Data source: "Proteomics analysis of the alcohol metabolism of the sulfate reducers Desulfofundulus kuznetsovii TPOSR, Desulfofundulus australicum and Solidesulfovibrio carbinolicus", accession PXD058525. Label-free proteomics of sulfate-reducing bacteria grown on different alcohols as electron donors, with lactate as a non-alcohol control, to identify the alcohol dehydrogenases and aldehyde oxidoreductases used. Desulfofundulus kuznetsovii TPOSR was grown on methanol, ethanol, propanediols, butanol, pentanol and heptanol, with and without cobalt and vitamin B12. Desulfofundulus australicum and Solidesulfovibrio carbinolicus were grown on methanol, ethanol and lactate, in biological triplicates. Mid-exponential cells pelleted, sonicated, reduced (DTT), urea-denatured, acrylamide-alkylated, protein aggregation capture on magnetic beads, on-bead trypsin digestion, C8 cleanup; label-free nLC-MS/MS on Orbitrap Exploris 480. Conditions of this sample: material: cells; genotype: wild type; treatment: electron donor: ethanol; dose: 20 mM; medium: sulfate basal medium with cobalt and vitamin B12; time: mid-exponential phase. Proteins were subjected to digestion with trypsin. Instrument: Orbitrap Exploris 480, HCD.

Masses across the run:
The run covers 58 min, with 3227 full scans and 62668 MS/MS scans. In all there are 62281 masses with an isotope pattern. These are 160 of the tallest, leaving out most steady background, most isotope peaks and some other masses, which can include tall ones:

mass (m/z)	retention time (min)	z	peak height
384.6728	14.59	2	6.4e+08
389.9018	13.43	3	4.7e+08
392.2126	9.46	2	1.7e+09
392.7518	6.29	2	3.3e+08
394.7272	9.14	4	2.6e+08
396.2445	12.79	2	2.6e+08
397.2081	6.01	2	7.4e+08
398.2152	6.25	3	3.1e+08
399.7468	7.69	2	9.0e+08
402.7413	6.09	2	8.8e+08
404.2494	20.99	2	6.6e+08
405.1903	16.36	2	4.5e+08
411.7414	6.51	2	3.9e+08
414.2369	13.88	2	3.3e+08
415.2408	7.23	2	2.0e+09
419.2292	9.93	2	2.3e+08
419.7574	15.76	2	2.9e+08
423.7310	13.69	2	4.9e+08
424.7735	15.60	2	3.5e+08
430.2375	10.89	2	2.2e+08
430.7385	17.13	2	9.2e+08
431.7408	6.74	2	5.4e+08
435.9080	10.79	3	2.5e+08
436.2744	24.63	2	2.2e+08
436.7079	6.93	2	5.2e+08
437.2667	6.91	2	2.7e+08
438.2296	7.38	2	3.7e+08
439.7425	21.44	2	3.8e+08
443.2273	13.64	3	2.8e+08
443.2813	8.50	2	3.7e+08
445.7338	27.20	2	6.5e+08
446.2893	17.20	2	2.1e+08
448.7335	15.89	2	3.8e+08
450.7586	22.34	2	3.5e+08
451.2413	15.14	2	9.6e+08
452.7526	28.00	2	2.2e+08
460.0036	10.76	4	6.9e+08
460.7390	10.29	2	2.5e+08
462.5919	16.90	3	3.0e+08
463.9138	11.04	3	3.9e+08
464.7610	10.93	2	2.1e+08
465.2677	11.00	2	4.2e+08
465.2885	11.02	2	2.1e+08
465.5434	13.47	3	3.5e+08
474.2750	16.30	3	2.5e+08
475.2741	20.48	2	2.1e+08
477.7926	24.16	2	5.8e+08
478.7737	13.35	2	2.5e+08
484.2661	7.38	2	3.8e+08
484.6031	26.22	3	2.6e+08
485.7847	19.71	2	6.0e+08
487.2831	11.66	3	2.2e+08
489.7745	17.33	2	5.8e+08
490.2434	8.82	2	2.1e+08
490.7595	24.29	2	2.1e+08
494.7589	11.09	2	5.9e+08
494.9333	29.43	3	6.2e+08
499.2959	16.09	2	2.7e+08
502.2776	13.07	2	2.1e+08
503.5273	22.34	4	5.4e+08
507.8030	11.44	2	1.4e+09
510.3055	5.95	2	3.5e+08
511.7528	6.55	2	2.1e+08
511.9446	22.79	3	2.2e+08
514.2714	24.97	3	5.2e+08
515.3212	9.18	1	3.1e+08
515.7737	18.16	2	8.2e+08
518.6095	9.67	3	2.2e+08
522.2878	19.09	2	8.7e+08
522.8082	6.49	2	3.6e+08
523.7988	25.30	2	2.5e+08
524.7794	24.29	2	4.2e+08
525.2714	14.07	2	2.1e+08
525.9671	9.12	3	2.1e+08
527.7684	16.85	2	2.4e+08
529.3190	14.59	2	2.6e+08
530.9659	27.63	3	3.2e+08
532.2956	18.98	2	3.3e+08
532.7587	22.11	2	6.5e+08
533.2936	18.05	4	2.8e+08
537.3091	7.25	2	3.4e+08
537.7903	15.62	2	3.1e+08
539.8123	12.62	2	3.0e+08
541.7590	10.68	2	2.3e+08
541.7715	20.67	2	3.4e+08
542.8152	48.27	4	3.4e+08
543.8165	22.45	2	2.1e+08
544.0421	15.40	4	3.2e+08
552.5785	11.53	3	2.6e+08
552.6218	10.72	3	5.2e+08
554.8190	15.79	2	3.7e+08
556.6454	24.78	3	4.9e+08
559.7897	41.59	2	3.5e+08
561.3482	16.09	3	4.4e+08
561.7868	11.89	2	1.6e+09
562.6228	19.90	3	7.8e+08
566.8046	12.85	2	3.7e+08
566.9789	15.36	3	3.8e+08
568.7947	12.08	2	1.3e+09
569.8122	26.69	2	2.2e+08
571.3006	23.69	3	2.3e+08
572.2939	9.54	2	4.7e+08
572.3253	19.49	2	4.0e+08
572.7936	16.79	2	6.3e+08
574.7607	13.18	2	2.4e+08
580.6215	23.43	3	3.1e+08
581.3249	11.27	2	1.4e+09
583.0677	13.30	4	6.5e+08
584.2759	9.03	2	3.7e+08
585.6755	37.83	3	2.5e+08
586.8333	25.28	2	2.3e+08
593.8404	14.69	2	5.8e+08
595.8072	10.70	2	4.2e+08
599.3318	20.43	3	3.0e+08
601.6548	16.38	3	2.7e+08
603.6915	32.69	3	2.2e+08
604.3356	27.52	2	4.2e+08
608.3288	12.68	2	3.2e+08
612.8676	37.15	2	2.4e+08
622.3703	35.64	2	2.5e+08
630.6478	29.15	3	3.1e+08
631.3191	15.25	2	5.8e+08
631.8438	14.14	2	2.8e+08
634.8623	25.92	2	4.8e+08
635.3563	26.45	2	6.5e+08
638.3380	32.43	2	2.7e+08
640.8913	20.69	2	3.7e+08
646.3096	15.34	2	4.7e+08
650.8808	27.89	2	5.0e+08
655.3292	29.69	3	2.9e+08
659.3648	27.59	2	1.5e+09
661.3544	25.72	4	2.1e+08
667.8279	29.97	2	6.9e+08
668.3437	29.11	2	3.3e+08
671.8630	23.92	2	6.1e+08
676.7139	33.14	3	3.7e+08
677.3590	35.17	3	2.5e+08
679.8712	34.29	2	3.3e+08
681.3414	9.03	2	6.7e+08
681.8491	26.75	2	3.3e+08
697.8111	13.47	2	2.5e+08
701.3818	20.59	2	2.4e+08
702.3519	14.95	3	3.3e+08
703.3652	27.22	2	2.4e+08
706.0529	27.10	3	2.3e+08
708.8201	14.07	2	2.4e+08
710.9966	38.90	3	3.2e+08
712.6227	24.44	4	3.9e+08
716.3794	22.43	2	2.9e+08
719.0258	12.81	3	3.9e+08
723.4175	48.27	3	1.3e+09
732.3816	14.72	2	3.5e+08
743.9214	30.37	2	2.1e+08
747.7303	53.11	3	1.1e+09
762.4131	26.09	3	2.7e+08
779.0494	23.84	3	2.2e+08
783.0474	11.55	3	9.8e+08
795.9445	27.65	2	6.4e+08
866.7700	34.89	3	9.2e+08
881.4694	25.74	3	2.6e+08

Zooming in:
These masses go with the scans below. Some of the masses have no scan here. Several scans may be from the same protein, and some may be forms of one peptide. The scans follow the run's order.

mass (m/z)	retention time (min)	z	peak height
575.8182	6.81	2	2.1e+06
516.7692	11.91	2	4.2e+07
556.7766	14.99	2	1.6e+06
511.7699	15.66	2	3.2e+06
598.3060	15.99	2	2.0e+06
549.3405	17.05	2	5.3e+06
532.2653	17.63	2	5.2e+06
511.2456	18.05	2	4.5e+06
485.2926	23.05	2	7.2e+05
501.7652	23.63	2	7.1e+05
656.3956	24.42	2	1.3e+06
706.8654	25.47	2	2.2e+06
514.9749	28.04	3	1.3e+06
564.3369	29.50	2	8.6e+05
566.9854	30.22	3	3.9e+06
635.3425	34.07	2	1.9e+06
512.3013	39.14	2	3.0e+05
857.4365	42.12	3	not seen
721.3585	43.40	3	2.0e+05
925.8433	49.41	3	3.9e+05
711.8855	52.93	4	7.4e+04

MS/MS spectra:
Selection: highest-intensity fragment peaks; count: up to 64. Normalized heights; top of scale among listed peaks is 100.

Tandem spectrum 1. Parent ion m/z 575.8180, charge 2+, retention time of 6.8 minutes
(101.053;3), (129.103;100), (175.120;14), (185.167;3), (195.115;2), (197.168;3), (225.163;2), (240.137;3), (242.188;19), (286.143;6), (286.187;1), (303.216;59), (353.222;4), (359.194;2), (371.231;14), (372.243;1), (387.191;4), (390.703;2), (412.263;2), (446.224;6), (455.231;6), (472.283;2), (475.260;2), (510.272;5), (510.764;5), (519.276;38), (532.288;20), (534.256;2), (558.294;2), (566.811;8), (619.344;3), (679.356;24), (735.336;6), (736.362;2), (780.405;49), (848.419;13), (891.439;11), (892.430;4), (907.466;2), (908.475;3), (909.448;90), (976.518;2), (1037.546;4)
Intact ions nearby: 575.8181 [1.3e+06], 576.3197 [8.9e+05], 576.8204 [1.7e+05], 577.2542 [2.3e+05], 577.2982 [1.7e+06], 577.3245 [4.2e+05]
Sequence: LKETFGGDKR (near certain, 99%)
Peak labels:
ion	m/z
y1	175.120
b2-NH3	225.163
b2	242.188
y2-NH3	286.187
y2	303.216
b3-H2O	353.222
int KET	359.194
b3	371.231
y7^2+	390.703
y8-H2O^2+	446.224
y8^2+	455.231
b4	472.283
y4	475.260
y9-H2O^2+	510.272
y9-NH3^2+	510.764
y9^2+	519.276
y5	532.288
prec-H2O^2+	566.811
b5	619.344
y6	679.356
y7	780.405
b8	848.419
y8-H2O	891.439
y8-NH3	892.430
y8	909.448
b9	976.518
y9	1037.546

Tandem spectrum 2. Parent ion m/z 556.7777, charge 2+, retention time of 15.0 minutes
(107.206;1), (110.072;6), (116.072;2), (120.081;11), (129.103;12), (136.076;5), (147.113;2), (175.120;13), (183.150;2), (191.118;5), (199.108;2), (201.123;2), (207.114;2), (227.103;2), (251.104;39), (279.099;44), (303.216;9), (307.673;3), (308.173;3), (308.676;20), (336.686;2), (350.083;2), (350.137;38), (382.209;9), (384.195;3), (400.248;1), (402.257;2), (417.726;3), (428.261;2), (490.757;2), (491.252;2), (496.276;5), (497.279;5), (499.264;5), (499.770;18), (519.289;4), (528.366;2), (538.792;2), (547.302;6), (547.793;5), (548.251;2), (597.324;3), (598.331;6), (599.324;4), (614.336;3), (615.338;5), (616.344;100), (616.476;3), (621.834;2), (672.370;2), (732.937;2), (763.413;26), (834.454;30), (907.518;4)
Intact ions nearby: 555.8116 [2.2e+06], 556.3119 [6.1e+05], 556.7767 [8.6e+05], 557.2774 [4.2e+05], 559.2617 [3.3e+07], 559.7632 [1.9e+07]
Sequence: DYAFPSEKR (near certain, 99%)
Peak labels:
ion	m/z
imm F	120.081
imm Y	136.076
y1	175.120
a2	251.104
b2	279.099
y2	303.216
y5^2+	308.676
b3	350.137
y6^2+	382.209
y7^2+	417.726
y8^2+	499.264
y4	519.289
y5-H2O	598.331
y5-NH3	599.324
y5	616.344
y6	763.413
y7	834.454

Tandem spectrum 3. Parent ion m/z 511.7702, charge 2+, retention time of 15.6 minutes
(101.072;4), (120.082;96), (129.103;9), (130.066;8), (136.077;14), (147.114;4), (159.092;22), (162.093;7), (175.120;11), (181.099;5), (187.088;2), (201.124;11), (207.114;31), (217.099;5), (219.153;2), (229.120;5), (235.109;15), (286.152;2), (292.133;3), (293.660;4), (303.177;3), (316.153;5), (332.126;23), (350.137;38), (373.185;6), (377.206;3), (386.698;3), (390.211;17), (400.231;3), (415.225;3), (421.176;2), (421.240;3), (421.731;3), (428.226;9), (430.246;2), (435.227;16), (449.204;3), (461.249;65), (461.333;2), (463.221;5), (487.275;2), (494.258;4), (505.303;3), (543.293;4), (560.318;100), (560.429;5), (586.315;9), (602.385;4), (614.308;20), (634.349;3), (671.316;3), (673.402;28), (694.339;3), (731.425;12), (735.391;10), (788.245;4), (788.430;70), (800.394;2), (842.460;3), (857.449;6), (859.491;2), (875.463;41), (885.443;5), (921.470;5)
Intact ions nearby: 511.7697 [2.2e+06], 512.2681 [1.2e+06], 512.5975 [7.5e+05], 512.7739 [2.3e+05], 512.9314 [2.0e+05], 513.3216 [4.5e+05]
Sequence: FSDIVASQR (near certain, 99%)
Peak labels:
ion	m/z
imm Q	101.072
imm F	120.082
y1	175.120
int DI-CO	201.124
a2	207.114
b2-H2O	217.099
int DI	229.120
b2	235.109
y2-NH3	286.152
y2	303.177
int SDI	316.153
b3-H2O	332.126
b3	350.137
y3-NH3	373.185
y3	390.211
a4	435.227
y4	461.249
b4	463.221
y5-NH3	543.293
y5	560.318
y6	673.402
y7	788.430
y8-H2O	857.449
y8	875.463
Probable second peptide in the scan: RAEAWWTEKTEK [z=3] - y1 147.114, y3 377.206, b4 428.226, y4 505.303, b5 614.308, y6 735.391, y7 921.470

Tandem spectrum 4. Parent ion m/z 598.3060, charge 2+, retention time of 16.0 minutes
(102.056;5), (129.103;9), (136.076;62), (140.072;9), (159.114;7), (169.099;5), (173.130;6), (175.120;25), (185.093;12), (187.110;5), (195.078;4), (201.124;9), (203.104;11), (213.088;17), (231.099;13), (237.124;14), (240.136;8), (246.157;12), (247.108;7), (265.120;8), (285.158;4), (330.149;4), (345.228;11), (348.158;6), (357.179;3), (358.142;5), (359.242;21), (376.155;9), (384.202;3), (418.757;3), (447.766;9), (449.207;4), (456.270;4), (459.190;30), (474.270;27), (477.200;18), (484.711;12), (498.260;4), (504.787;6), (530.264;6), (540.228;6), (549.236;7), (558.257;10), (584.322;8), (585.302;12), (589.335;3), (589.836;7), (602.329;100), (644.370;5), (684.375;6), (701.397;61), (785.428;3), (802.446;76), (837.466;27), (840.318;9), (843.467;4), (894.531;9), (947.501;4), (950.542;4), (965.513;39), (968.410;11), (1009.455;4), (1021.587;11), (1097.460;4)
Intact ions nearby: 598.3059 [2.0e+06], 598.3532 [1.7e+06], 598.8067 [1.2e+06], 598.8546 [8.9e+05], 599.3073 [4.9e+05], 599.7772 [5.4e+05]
Sequence: ETYTVQEVAR (near certain, 99%)
Peak labels:
ion	m/z
a1	102.056
imm Y	136.076
int TV-CO	173.130
y1	175.120
int TV	201.124
a2	203.104
b2-H2O	213.088
b2	231.099
int TY-CO	237.124
y2	246.157
int TY-H2O	247.108
int TY	265.120
y3	345.228
int VQE	357.179
b3-H2O	376.155
y4	474.270
b4-H2O	477.200
y5-H2O	584.322
y5-NH3	585.302
y5	602.329
y6-NH3	684.375
y6	701.397
y7	802.446
y8-H2O	947.501
y8	965.513

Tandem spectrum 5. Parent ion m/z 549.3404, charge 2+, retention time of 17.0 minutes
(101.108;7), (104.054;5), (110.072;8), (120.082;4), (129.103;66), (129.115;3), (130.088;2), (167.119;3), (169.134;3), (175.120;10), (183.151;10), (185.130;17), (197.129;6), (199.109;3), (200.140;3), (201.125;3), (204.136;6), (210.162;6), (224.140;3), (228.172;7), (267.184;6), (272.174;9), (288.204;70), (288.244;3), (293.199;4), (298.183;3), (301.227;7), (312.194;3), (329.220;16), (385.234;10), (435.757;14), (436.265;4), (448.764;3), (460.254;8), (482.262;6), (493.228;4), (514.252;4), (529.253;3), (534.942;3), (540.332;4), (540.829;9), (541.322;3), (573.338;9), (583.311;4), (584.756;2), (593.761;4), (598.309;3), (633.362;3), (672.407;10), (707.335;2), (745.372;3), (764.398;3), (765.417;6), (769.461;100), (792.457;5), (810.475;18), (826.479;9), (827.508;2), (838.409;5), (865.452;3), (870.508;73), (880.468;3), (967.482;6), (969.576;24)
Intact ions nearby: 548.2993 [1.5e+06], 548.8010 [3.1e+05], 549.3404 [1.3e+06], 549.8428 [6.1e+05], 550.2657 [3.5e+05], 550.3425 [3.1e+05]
Sequence: KVTPVLGDIR (near certain, 99%)
Peak labels:
ion	m/z
a1	101.108
imm R	129.115
int PV-CO	169.134
y1	175.120
int PV	197.129
int TP	199.109
int VT	201.125
b2-H2O	210.162
b2	228.172
y2	288.204
a3	301.227
b3-NH3	312.194
b3	329.220
y7^2+	385.234
y8^2+	435.757
y4	460.254
int PVLGD	482.262
prec-H2O^2+	540.332
prec-NH3^2+	540.829
y5	573.338
y6	672.407
y7	769.461
b8	810.475
y8	870.508
y9	969.576

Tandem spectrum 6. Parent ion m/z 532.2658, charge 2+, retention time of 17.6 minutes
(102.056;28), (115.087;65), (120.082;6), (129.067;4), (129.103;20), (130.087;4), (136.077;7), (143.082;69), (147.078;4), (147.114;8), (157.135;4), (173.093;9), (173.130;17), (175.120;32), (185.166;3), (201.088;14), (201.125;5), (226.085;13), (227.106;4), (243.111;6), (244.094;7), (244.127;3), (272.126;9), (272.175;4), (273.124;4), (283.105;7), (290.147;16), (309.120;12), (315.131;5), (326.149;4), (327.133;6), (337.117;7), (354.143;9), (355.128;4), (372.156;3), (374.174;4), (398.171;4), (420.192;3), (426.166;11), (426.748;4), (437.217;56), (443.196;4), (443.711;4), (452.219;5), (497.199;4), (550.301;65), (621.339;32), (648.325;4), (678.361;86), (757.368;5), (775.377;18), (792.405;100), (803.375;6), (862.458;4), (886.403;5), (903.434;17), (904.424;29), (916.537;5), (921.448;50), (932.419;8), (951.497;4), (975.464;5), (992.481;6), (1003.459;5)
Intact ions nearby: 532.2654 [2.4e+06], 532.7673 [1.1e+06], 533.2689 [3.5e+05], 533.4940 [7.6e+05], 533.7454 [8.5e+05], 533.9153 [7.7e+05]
Sequence: AAENGALFDR (near certain, 99%)
Peak labels:
ion	m/z
imm E	102.056
a2	115.087
imm F	120.082
int GA	129.067
b2	143.082
int AE-CO	173.093
y1	175.120
int AE	201.088
int EN-H2O	226.085
int NGA	243.111
int EN	244.094
a3	244.127
b3	272.126
y2-NH3	273.124
y2	290.147
int AEN	315.131
int AENG	372.156
y3-NH3	420.192
b5-NH3	426.166
y3	437.217
b5	443.196
y8-H2O^2+	452.219
b6-NH3	497.199
y4	550.301
y5	621.339
y6	678.361
y7-NH3	775.377
y7	792.405
y8-H2O	903.434
y8-NH3	904.424
y8	921.448
y9-NH3	975.464
y9	992.481

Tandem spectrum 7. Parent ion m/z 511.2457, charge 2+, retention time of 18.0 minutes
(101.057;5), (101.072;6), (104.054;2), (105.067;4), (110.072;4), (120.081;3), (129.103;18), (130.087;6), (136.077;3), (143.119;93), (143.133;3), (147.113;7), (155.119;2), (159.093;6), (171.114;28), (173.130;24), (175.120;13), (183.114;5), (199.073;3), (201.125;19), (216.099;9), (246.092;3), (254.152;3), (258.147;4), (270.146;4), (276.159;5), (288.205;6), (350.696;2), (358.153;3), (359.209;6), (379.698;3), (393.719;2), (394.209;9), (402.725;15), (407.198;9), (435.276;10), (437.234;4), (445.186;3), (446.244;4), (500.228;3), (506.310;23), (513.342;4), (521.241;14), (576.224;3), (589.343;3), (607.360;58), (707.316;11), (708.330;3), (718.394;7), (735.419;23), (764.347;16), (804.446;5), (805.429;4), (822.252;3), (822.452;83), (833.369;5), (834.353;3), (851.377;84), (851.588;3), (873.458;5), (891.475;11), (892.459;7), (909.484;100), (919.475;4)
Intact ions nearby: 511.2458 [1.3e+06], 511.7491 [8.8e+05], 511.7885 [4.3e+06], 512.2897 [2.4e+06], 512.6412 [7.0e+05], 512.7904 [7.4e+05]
Sequence: AVSGWNMEK (near certain, 99%)
Peak labels:
ion	m/z
imm M	104.054
y1-H2O	129.103
y1-NH3	130.087
a2	143.119
y1	147.113
imm W	159.093
b2	171.114
b3	258.147
y2	276.159
int GWN	358.153
y3	407.198
int SGWN	445.186
y4	521.241
y5	707.316
y6	764.347
y7-H2O	833.369
y7-NH3	834.353
y7	851.377

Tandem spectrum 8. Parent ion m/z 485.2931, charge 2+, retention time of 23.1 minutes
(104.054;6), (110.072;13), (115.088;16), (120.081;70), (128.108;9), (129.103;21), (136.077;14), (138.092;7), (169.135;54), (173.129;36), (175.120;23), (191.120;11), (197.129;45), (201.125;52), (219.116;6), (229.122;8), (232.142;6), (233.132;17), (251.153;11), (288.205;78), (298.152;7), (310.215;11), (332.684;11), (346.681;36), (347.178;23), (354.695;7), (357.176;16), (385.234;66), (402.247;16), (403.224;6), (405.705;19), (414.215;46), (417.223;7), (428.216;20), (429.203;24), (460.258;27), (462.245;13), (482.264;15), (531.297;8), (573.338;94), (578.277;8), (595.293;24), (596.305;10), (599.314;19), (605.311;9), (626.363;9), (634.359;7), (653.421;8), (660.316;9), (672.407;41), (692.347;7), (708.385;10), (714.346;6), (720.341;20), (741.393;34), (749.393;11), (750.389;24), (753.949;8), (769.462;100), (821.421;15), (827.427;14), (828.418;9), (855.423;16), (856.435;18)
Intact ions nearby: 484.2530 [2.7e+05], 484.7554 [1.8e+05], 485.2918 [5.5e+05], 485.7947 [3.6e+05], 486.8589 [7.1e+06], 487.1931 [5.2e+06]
Against scan 5, the neutral mass is about 128.09 Da lighter. Shared peaks include that scan's y1, y2, y4, y5, y6, y7 and y7^2+. Moved by the same mass: scan 5's b3 to 201.125 (b2 here).
Sequence: VTPVLGDIR (near certain, 99%)
Peak labels:
ion	m/z
a2	173.129
y1	175.120
b2	201.125
y2	288.205
int PVL	310.215
y7^2+	385.234
y4	460.258
int PVLGD	482.264
y5	573.338
y6	672.407
y7	769.462

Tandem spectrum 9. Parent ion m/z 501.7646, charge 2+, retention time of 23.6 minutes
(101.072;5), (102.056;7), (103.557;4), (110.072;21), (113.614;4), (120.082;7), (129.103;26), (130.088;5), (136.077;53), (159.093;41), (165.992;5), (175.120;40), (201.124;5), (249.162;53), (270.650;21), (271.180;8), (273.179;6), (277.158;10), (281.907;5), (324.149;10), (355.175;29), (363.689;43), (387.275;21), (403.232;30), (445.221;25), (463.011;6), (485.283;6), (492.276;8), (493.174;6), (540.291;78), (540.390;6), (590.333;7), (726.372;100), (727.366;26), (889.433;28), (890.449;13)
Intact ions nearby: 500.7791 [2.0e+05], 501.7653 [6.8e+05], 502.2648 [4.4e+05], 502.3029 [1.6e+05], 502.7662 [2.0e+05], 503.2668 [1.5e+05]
Sequence: LYWHLDR (near certain, 99%)
Peak labels:
ion	m/z
imm H	110.072
imm Y	136.077
imm W	159.093
y1	175.120
a2	249.162
y4^2+	270.650
b2	277.158
int WH	324.149
y5-NH3^2+	355.175
y5^2+	363.689
y3	403.232
y6^2+	445.221
y4	540.291
y5	726.372
y6	889.433

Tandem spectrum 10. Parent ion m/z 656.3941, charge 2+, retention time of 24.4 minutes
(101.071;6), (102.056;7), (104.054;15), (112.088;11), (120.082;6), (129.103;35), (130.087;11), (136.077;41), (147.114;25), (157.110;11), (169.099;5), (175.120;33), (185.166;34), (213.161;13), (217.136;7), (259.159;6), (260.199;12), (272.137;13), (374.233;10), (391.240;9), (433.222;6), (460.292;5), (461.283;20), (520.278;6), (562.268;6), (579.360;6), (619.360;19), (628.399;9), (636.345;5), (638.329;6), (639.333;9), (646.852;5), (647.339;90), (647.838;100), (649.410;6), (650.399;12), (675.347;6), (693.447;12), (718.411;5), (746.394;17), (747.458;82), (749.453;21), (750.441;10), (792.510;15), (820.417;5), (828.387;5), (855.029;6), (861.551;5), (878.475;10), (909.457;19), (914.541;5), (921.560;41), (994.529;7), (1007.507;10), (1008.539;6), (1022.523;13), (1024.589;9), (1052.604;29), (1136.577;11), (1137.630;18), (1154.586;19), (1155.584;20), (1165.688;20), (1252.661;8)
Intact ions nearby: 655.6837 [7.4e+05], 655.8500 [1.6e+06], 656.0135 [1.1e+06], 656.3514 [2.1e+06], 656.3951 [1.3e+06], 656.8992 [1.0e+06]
Sequence: LRQPVVVEMLK (very likely, 90%)
Peak labels:
ion	m/z
imm Q	101.071
imm E	102.056
imm M	104.054
imm R-NH3	112.088
y1-H2O	129.103
y1-NH3	130.087
y1	147.114
y2	260.199
y3	391.240
b8^2+	461.283
y4	520.278
y5	619.360
b6	693.447
y6	718.411
b7	792.510
y8	914.541
b8	921.560
y9-H2O	1024.589
b9	1052.604
b10	1165.688
Probable second peptide in the scan: RFEELAYLNR [z=2] - y1 175.120, b3 433.222, b4 562.268, b5 675.347, y7 878.475, b7 909.457, b9 1136.577, y9 1154.586

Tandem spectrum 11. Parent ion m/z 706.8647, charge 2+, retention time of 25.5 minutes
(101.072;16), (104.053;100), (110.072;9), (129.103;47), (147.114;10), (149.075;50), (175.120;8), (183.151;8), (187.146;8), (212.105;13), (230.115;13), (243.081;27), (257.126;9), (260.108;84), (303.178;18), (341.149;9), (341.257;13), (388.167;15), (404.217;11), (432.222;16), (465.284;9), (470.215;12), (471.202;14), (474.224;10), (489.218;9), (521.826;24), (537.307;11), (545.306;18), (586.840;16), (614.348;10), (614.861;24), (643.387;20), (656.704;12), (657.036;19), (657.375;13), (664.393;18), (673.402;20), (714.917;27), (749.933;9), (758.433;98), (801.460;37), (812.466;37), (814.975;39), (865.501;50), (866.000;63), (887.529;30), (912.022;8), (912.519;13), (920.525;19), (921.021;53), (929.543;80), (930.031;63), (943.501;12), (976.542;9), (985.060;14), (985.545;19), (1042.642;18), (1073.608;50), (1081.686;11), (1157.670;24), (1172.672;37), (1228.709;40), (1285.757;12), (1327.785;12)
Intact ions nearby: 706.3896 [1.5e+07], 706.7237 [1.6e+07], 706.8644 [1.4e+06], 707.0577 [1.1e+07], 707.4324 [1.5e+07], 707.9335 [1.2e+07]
Sequence: NAFHMPQDAILR (very likely, 90%)
Peak labels:
ion	m/z
imm Q	101.072
imm M	104.053
imm H	110.072
y1	175.120
b6-NH3^2+	341.149
b4	470.215
b8^2+	471.202
y7	812.466
y8	943.501
Probable second peptide in the scan: MQQTISTVADIKQKIEAGR [z=3] - b2 260.108, y3 303.178, b3 388.167, y4 432.222, b4 489.218, y5 545.306, y6 673.402, y7 801.460, y9 1042.642, y10 1157.670, y11 1228.709

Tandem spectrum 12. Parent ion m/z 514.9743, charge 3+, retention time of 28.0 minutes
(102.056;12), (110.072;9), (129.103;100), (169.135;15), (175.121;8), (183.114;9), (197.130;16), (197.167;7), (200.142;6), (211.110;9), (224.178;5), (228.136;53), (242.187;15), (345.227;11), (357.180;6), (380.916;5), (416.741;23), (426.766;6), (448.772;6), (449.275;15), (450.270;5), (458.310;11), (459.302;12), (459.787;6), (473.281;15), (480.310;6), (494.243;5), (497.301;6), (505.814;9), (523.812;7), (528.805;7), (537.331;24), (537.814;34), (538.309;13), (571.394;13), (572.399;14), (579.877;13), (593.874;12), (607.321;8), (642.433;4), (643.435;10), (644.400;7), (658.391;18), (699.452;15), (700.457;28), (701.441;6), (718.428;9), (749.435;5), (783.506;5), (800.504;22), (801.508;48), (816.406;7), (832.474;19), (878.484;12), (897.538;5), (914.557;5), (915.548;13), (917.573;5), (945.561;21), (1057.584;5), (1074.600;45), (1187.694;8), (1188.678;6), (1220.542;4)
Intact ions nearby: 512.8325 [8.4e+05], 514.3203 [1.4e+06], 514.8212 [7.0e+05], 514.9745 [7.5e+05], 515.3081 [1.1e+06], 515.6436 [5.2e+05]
Sequence: unassigned
Some peaks fit a peptide that may have been co-isolated: LNTGAILGLR [z=2] - y1 175.121, b2 228.136, y3 345.227, y4 458.310, y5 571.394, y6 642.433, y7 699.452, y8 800.504

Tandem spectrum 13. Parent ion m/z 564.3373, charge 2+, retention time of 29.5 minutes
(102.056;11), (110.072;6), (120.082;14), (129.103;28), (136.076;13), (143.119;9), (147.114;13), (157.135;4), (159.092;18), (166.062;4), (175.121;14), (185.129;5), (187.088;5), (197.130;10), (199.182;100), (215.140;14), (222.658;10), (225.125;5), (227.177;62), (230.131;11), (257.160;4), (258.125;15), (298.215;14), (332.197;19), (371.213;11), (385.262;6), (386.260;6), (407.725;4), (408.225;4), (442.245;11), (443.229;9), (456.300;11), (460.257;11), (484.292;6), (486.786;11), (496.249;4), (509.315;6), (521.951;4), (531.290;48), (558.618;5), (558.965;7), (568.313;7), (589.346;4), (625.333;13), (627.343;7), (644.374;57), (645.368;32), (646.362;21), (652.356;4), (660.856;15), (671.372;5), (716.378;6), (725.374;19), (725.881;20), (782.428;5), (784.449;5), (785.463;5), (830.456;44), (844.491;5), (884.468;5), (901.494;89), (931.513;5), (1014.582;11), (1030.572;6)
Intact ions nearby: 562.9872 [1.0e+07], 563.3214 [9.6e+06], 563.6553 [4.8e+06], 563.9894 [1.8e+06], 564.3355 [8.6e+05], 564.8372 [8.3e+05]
Sequence: LLAWLAQGQK (near certain, 99%)
Peak labels:
ion	m/z
y1-H2O	129.103
y1	147.114
int LA-CO	157.135
imm W	159.092
int LA	185.129
a2	199.182
b2	227.177
int AW-CO	230.131
int AW	258.125
b3	298.215
y3	332.197
int LAW	371.213
y4-H2O	442.245
y4-NH3	443.229
a4	456.300
y4	460.257
b4	484.292
y5	531.290
y6-NH3	627.343
y6	644.374
y7	830.456
y8-NH3	884.468
y8	901.494
y9	1014.582

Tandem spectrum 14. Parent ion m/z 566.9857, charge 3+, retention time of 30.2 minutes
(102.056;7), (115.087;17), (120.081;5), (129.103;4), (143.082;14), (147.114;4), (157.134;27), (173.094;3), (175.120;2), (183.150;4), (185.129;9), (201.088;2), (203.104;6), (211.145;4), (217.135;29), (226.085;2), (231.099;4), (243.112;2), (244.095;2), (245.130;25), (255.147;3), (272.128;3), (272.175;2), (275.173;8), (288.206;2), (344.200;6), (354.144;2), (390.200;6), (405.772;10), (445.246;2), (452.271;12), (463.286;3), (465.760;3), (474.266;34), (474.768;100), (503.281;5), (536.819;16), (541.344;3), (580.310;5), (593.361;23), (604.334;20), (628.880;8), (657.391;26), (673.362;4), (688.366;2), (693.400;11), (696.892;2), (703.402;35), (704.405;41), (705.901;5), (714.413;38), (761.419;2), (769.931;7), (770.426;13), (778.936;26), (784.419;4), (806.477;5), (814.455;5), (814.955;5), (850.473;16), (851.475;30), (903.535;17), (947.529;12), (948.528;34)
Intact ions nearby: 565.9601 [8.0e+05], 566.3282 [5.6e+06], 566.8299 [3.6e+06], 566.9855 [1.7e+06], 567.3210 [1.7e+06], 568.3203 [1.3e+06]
Against scan 6, this peptide measures about 635.42 Da heavier. Recurring here: scan 6's b2, b3 and y1.
Sequence: AAENGALFDRLGIVPR (near certain, 99%)
Peak labels:
ion	m/z
imm E	102.056
a2	115.087
imm F	120.081
b2	143.082
y1	175.120
int NGA	243.112
y2-NH3	255.147
b3	272.128
y2	272.175
y7^2+	405.772
y8^2+	463.286
y9^2+	536.819
y5	541.344
y10^2+	593.361
y11^2+	628.880
y12^2+	657.391
y13-NH3^2+	705.901
y13^2+	714.413
y14-H2O^2+	769.931
y14-NH3^2+	770.426
y14^2+	778.936
y15^2+	814.455
y15^2+ isotope	814.955
Probable second peptide in the scan: ALPFVTIDGAK [z=2] - y1 147.114, b2 185.129, y3 275.173, y4 390.200, y6 604.334, y7 703.402, y8 850.473, y9 947.529

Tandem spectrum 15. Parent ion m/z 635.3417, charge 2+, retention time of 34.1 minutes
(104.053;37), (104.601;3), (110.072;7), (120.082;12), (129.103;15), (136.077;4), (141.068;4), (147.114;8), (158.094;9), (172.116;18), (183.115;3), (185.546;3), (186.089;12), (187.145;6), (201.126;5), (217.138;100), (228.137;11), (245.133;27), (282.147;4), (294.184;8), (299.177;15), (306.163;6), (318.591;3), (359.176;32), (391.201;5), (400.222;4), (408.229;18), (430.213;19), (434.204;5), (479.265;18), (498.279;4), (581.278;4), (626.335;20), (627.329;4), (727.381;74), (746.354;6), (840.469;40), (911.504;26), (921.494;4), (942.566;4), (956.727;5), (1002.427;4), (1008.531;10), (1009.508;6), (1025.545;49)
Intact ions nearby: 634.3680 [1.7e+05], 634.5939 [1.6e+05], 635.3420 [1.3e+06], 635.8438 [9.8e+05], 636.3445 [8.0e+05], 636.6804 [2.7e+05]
Sequence: MLNAITFANFK (near certain, 99%)
Peak labels:
ion	m/z
imm M	104.053
imm F	120.082
y1-H2O	129.103
y1	147.114
int NA-CO	158.094
int NA	186.089
a2	217.138
int LN	228.137
b2	245.133
y2	294.184
b3	359.176
y3-NH3	391.201
int NAIT	400.222
y3	408.229
b4	430.213
int TFAN	434.204
y4	479.265
y5	626.335
b6-NH3	627.329
y6	727.381
y7	840.469
y8	911.504
y9-NH3	1008.531
y9	1025.545

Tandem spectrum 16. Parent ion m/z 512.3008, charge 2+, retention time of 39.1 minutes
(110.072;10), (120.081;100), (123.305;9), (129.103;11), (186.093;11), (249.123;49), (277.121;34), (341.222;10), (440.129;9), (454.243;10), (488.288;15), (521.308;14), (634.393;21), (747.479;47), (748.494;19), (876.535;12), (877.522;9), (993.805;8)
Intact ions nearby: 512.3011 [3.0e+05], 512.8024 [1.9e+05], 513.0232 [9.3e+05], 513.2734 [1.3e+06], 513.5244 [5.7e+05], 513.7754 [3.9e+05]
Sequence: FEILNFIK (near certain, 99%)
Peak labels:
ion	m/z
imm F	120.081
y1-H2O	129.103
a2	249.123
b2	277.121
int ILN	341.222
int ILNF	488.288
y4	521.308
y5	634.393
y6	747.479
y7	876.535

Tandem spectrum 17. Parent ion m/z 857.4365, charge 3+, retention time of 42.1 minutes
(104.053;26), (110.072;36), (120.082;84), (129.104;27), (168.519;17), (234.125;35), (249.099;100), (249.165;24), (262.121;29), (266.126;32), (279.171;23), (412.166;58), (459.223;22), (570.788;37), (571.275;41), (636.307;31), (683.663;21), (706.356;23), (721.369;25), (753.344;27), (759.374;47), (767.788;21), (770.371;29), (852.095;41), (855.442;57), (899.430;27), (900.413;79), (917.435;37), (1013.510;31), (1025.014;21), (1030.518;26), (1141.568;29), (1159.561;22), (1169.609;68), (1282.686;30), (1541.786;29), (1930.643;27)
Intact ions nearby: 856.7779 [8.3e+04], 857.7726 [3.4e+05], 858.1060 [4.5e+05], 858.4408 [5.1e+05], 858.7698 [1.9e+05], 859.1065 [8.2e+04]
Sequence: [-17.0265]-QHYINNFLQM[+15.9949]LADKPDHINFI (very likely, 90%)
Peak labels:
ion	m/z
imm M	104.053
imm H	110.072
imm F	120.082
int NF-CO	234.125
b2	249.099
int NF	262.121
y2	279.171
b3	412.166
b9^2+	571.275
y12-H2O^2+	706.356
b6	753.344
y13-H2O^2+	770.371
y7	855.442
b7	900.413
b8	1013.510
b9	1141.568
y10	1169.609
y11	1282.686

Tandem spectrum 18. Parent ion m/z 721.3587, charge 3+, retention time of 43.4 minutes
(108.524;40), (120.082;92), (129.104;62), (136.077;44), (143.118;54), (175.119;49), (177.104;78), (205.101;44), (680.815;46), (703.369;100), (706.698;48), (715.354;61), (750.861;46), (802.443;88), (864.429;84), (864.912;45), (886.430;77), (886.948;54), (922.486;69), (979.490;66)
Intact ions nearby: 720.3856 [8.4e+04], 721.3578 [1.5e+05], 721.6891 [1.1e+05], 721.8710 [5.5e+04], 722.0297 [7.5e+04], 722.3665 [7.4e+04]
Sequence: GFSVTAVDFSPTLVAELSQR and a calcium ion in place of two protons (+37.947 Da), position not fixed by the fragments (toss-up, 40%)
Peak labels:
ion	m/z
imm F	120.082
y1	175.119
a2	177.104
b2	205.101
y6	703.369
prec-H2O^3+	715.354
y13^2+	750.861
y7	802.443
y16^2+	886.430
y18^2+	979.490

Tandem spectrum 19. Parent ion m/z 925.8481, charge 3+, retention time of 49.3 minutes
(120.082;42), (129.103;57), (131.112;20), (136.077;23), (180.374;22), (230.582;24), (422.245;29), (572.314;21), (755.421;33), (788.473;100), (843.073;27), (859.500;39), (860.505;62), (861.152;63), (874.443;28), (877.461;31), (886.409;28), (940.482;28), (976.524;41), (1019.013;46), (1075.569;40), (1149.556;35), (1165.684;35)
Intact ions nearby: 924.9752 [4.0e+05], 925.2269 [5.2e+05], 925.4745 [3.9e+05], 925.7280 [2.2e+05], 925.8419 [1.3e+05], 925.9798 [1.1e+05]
Sequence: LRQPVVVEMLKDAGYVVLVEEMTR selected as M+1 (toss-up, 60%)
Peak labels:
ion	m/z
imm Y	136.077
y7	877.461
y8	976.524
y9	1075.569
b10	1165.684

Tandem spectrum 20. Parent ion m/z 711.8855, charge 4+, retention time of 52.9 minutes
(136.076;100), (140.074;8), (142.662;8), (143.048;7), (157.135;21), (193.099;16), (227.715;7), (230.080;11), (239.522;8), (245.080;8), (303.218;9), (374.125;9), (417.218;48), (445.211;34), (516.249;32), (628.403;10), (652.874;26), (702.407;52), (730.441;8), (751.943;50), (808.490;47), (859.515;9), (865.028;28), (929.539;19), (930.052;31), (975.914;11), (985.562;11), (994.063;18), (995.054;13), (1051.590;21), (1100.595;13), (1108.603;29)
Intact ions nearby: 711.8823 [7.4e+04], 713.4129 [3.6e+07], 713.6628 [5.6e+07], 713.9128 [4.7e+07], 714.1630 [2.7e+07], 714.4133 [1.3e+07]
Sequence: no peptide assigned

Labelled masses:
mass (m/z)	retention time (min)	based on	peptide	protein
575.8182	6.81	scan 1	LKETFGGDKR	ATPase (A0A4P6HRT3)
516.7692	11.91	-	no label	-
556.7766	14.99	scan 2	DYAFPSEKR	ATPase (A0A4P6HRT3)
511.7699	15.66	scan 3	FSDIVASQR	Radical SAM protein (A0A4P6HR62)
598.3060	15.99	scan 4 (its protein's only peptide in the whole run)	ETYTVQEVAR	DNA-binding protein (A0A4P6HRJ8) (rests on one peptide)
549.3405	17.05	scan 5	KVTPVLGDIR	Class I SAM-dependent methyltransferase (A0A4P6HRP2)
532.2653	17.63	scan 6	AAENGALFDR	Class I SAM-dependent methyltransferase (A0A4P6HRP2)
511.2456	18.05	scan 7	AVSGWNMEK	Class I SAM-dependent methyltransferase (A0A4P6HRP2)
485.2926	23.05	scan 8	VTPVLGDIR	Class I SAM-dependent methyltransferase (A0A4P6HRP2)
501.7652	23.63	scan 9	LYWHLDR	Radical SAM protein (A0A4P6HR62)
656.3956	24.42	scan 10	LRQPVVVEMLK	Class I SAM-dependent methyltransferase (A0A4P6HRP2)
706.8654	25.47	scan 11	NAFHMPQDAILR	Radical SAM protein (A0A4P6HR62)
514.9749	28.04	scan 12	no label	-
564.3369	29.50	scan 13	LLAWLAQGQK	ATPase (A0A4P6HRT3)
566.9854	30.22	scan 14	AAENGALFDRLGIVPR	Class I SAM-dependent methyltransferase (A0A4P6HRP2)
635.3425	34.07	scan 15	MLNAITFANFK	ATPase (A0A4P6HRT3)
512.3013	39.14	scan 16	FEILNFIK	ATPase (A0A4P6HRT3)
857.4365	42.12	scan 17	[-17.0265]-QHYINNFLQM[+15.9949]LADKPDHINFI	Radical SAM protein (A0A4P6HR62)
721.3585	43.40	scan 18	GFSVTAVDFSPTLVAELSQR, carrying a calcium ion in place of two protons (+37.947 Da) at an undetermined site (only a guess)	Class I SAM-dependent methyltransferase (A0A4P6HRP2), if the peptide is right
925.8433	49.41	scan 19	LRQPVVVEMLKDAGYVVLVEEMTR selected as M+1 (uncertain)	Class I SAM-dependent methyltransferase (A0A4P6HRP2), if the peptide is right
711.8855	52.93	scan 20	no label	-

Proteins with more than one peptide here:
- Scans 1, 2, 13, 15 and 16: 5 peptides of ATPase (C3Y92_17605, A0A4P6HRT3, Solidesulfovibrio carbinolicus). These scans cover residues 1-11, 43-52, 208-216, 248-255 and 279-288 of its 442 residues.
- Scans 3, 9, 11 and 17: 4 peptides of Radical SAM protein (C3Y92_20455, A0A4P6HR62, Solidesulfovibrio carbinolicus). These scans cover residues 18-24, 66-77, 314-322 and 345-365 of its 365 residues.
- Scans 5, 6, 7, 8, 10 and 14: 6 peptides of Class I SAM-dependent methyltransferase (C3Y92_12390, A0A4P6HRP2, Solidesulfovibrio carbinolicus). These scans cover residues 27-42, 89-98, 193-201 and 209-219 of its 242 residues. Scans 18 and 19 may belong here too.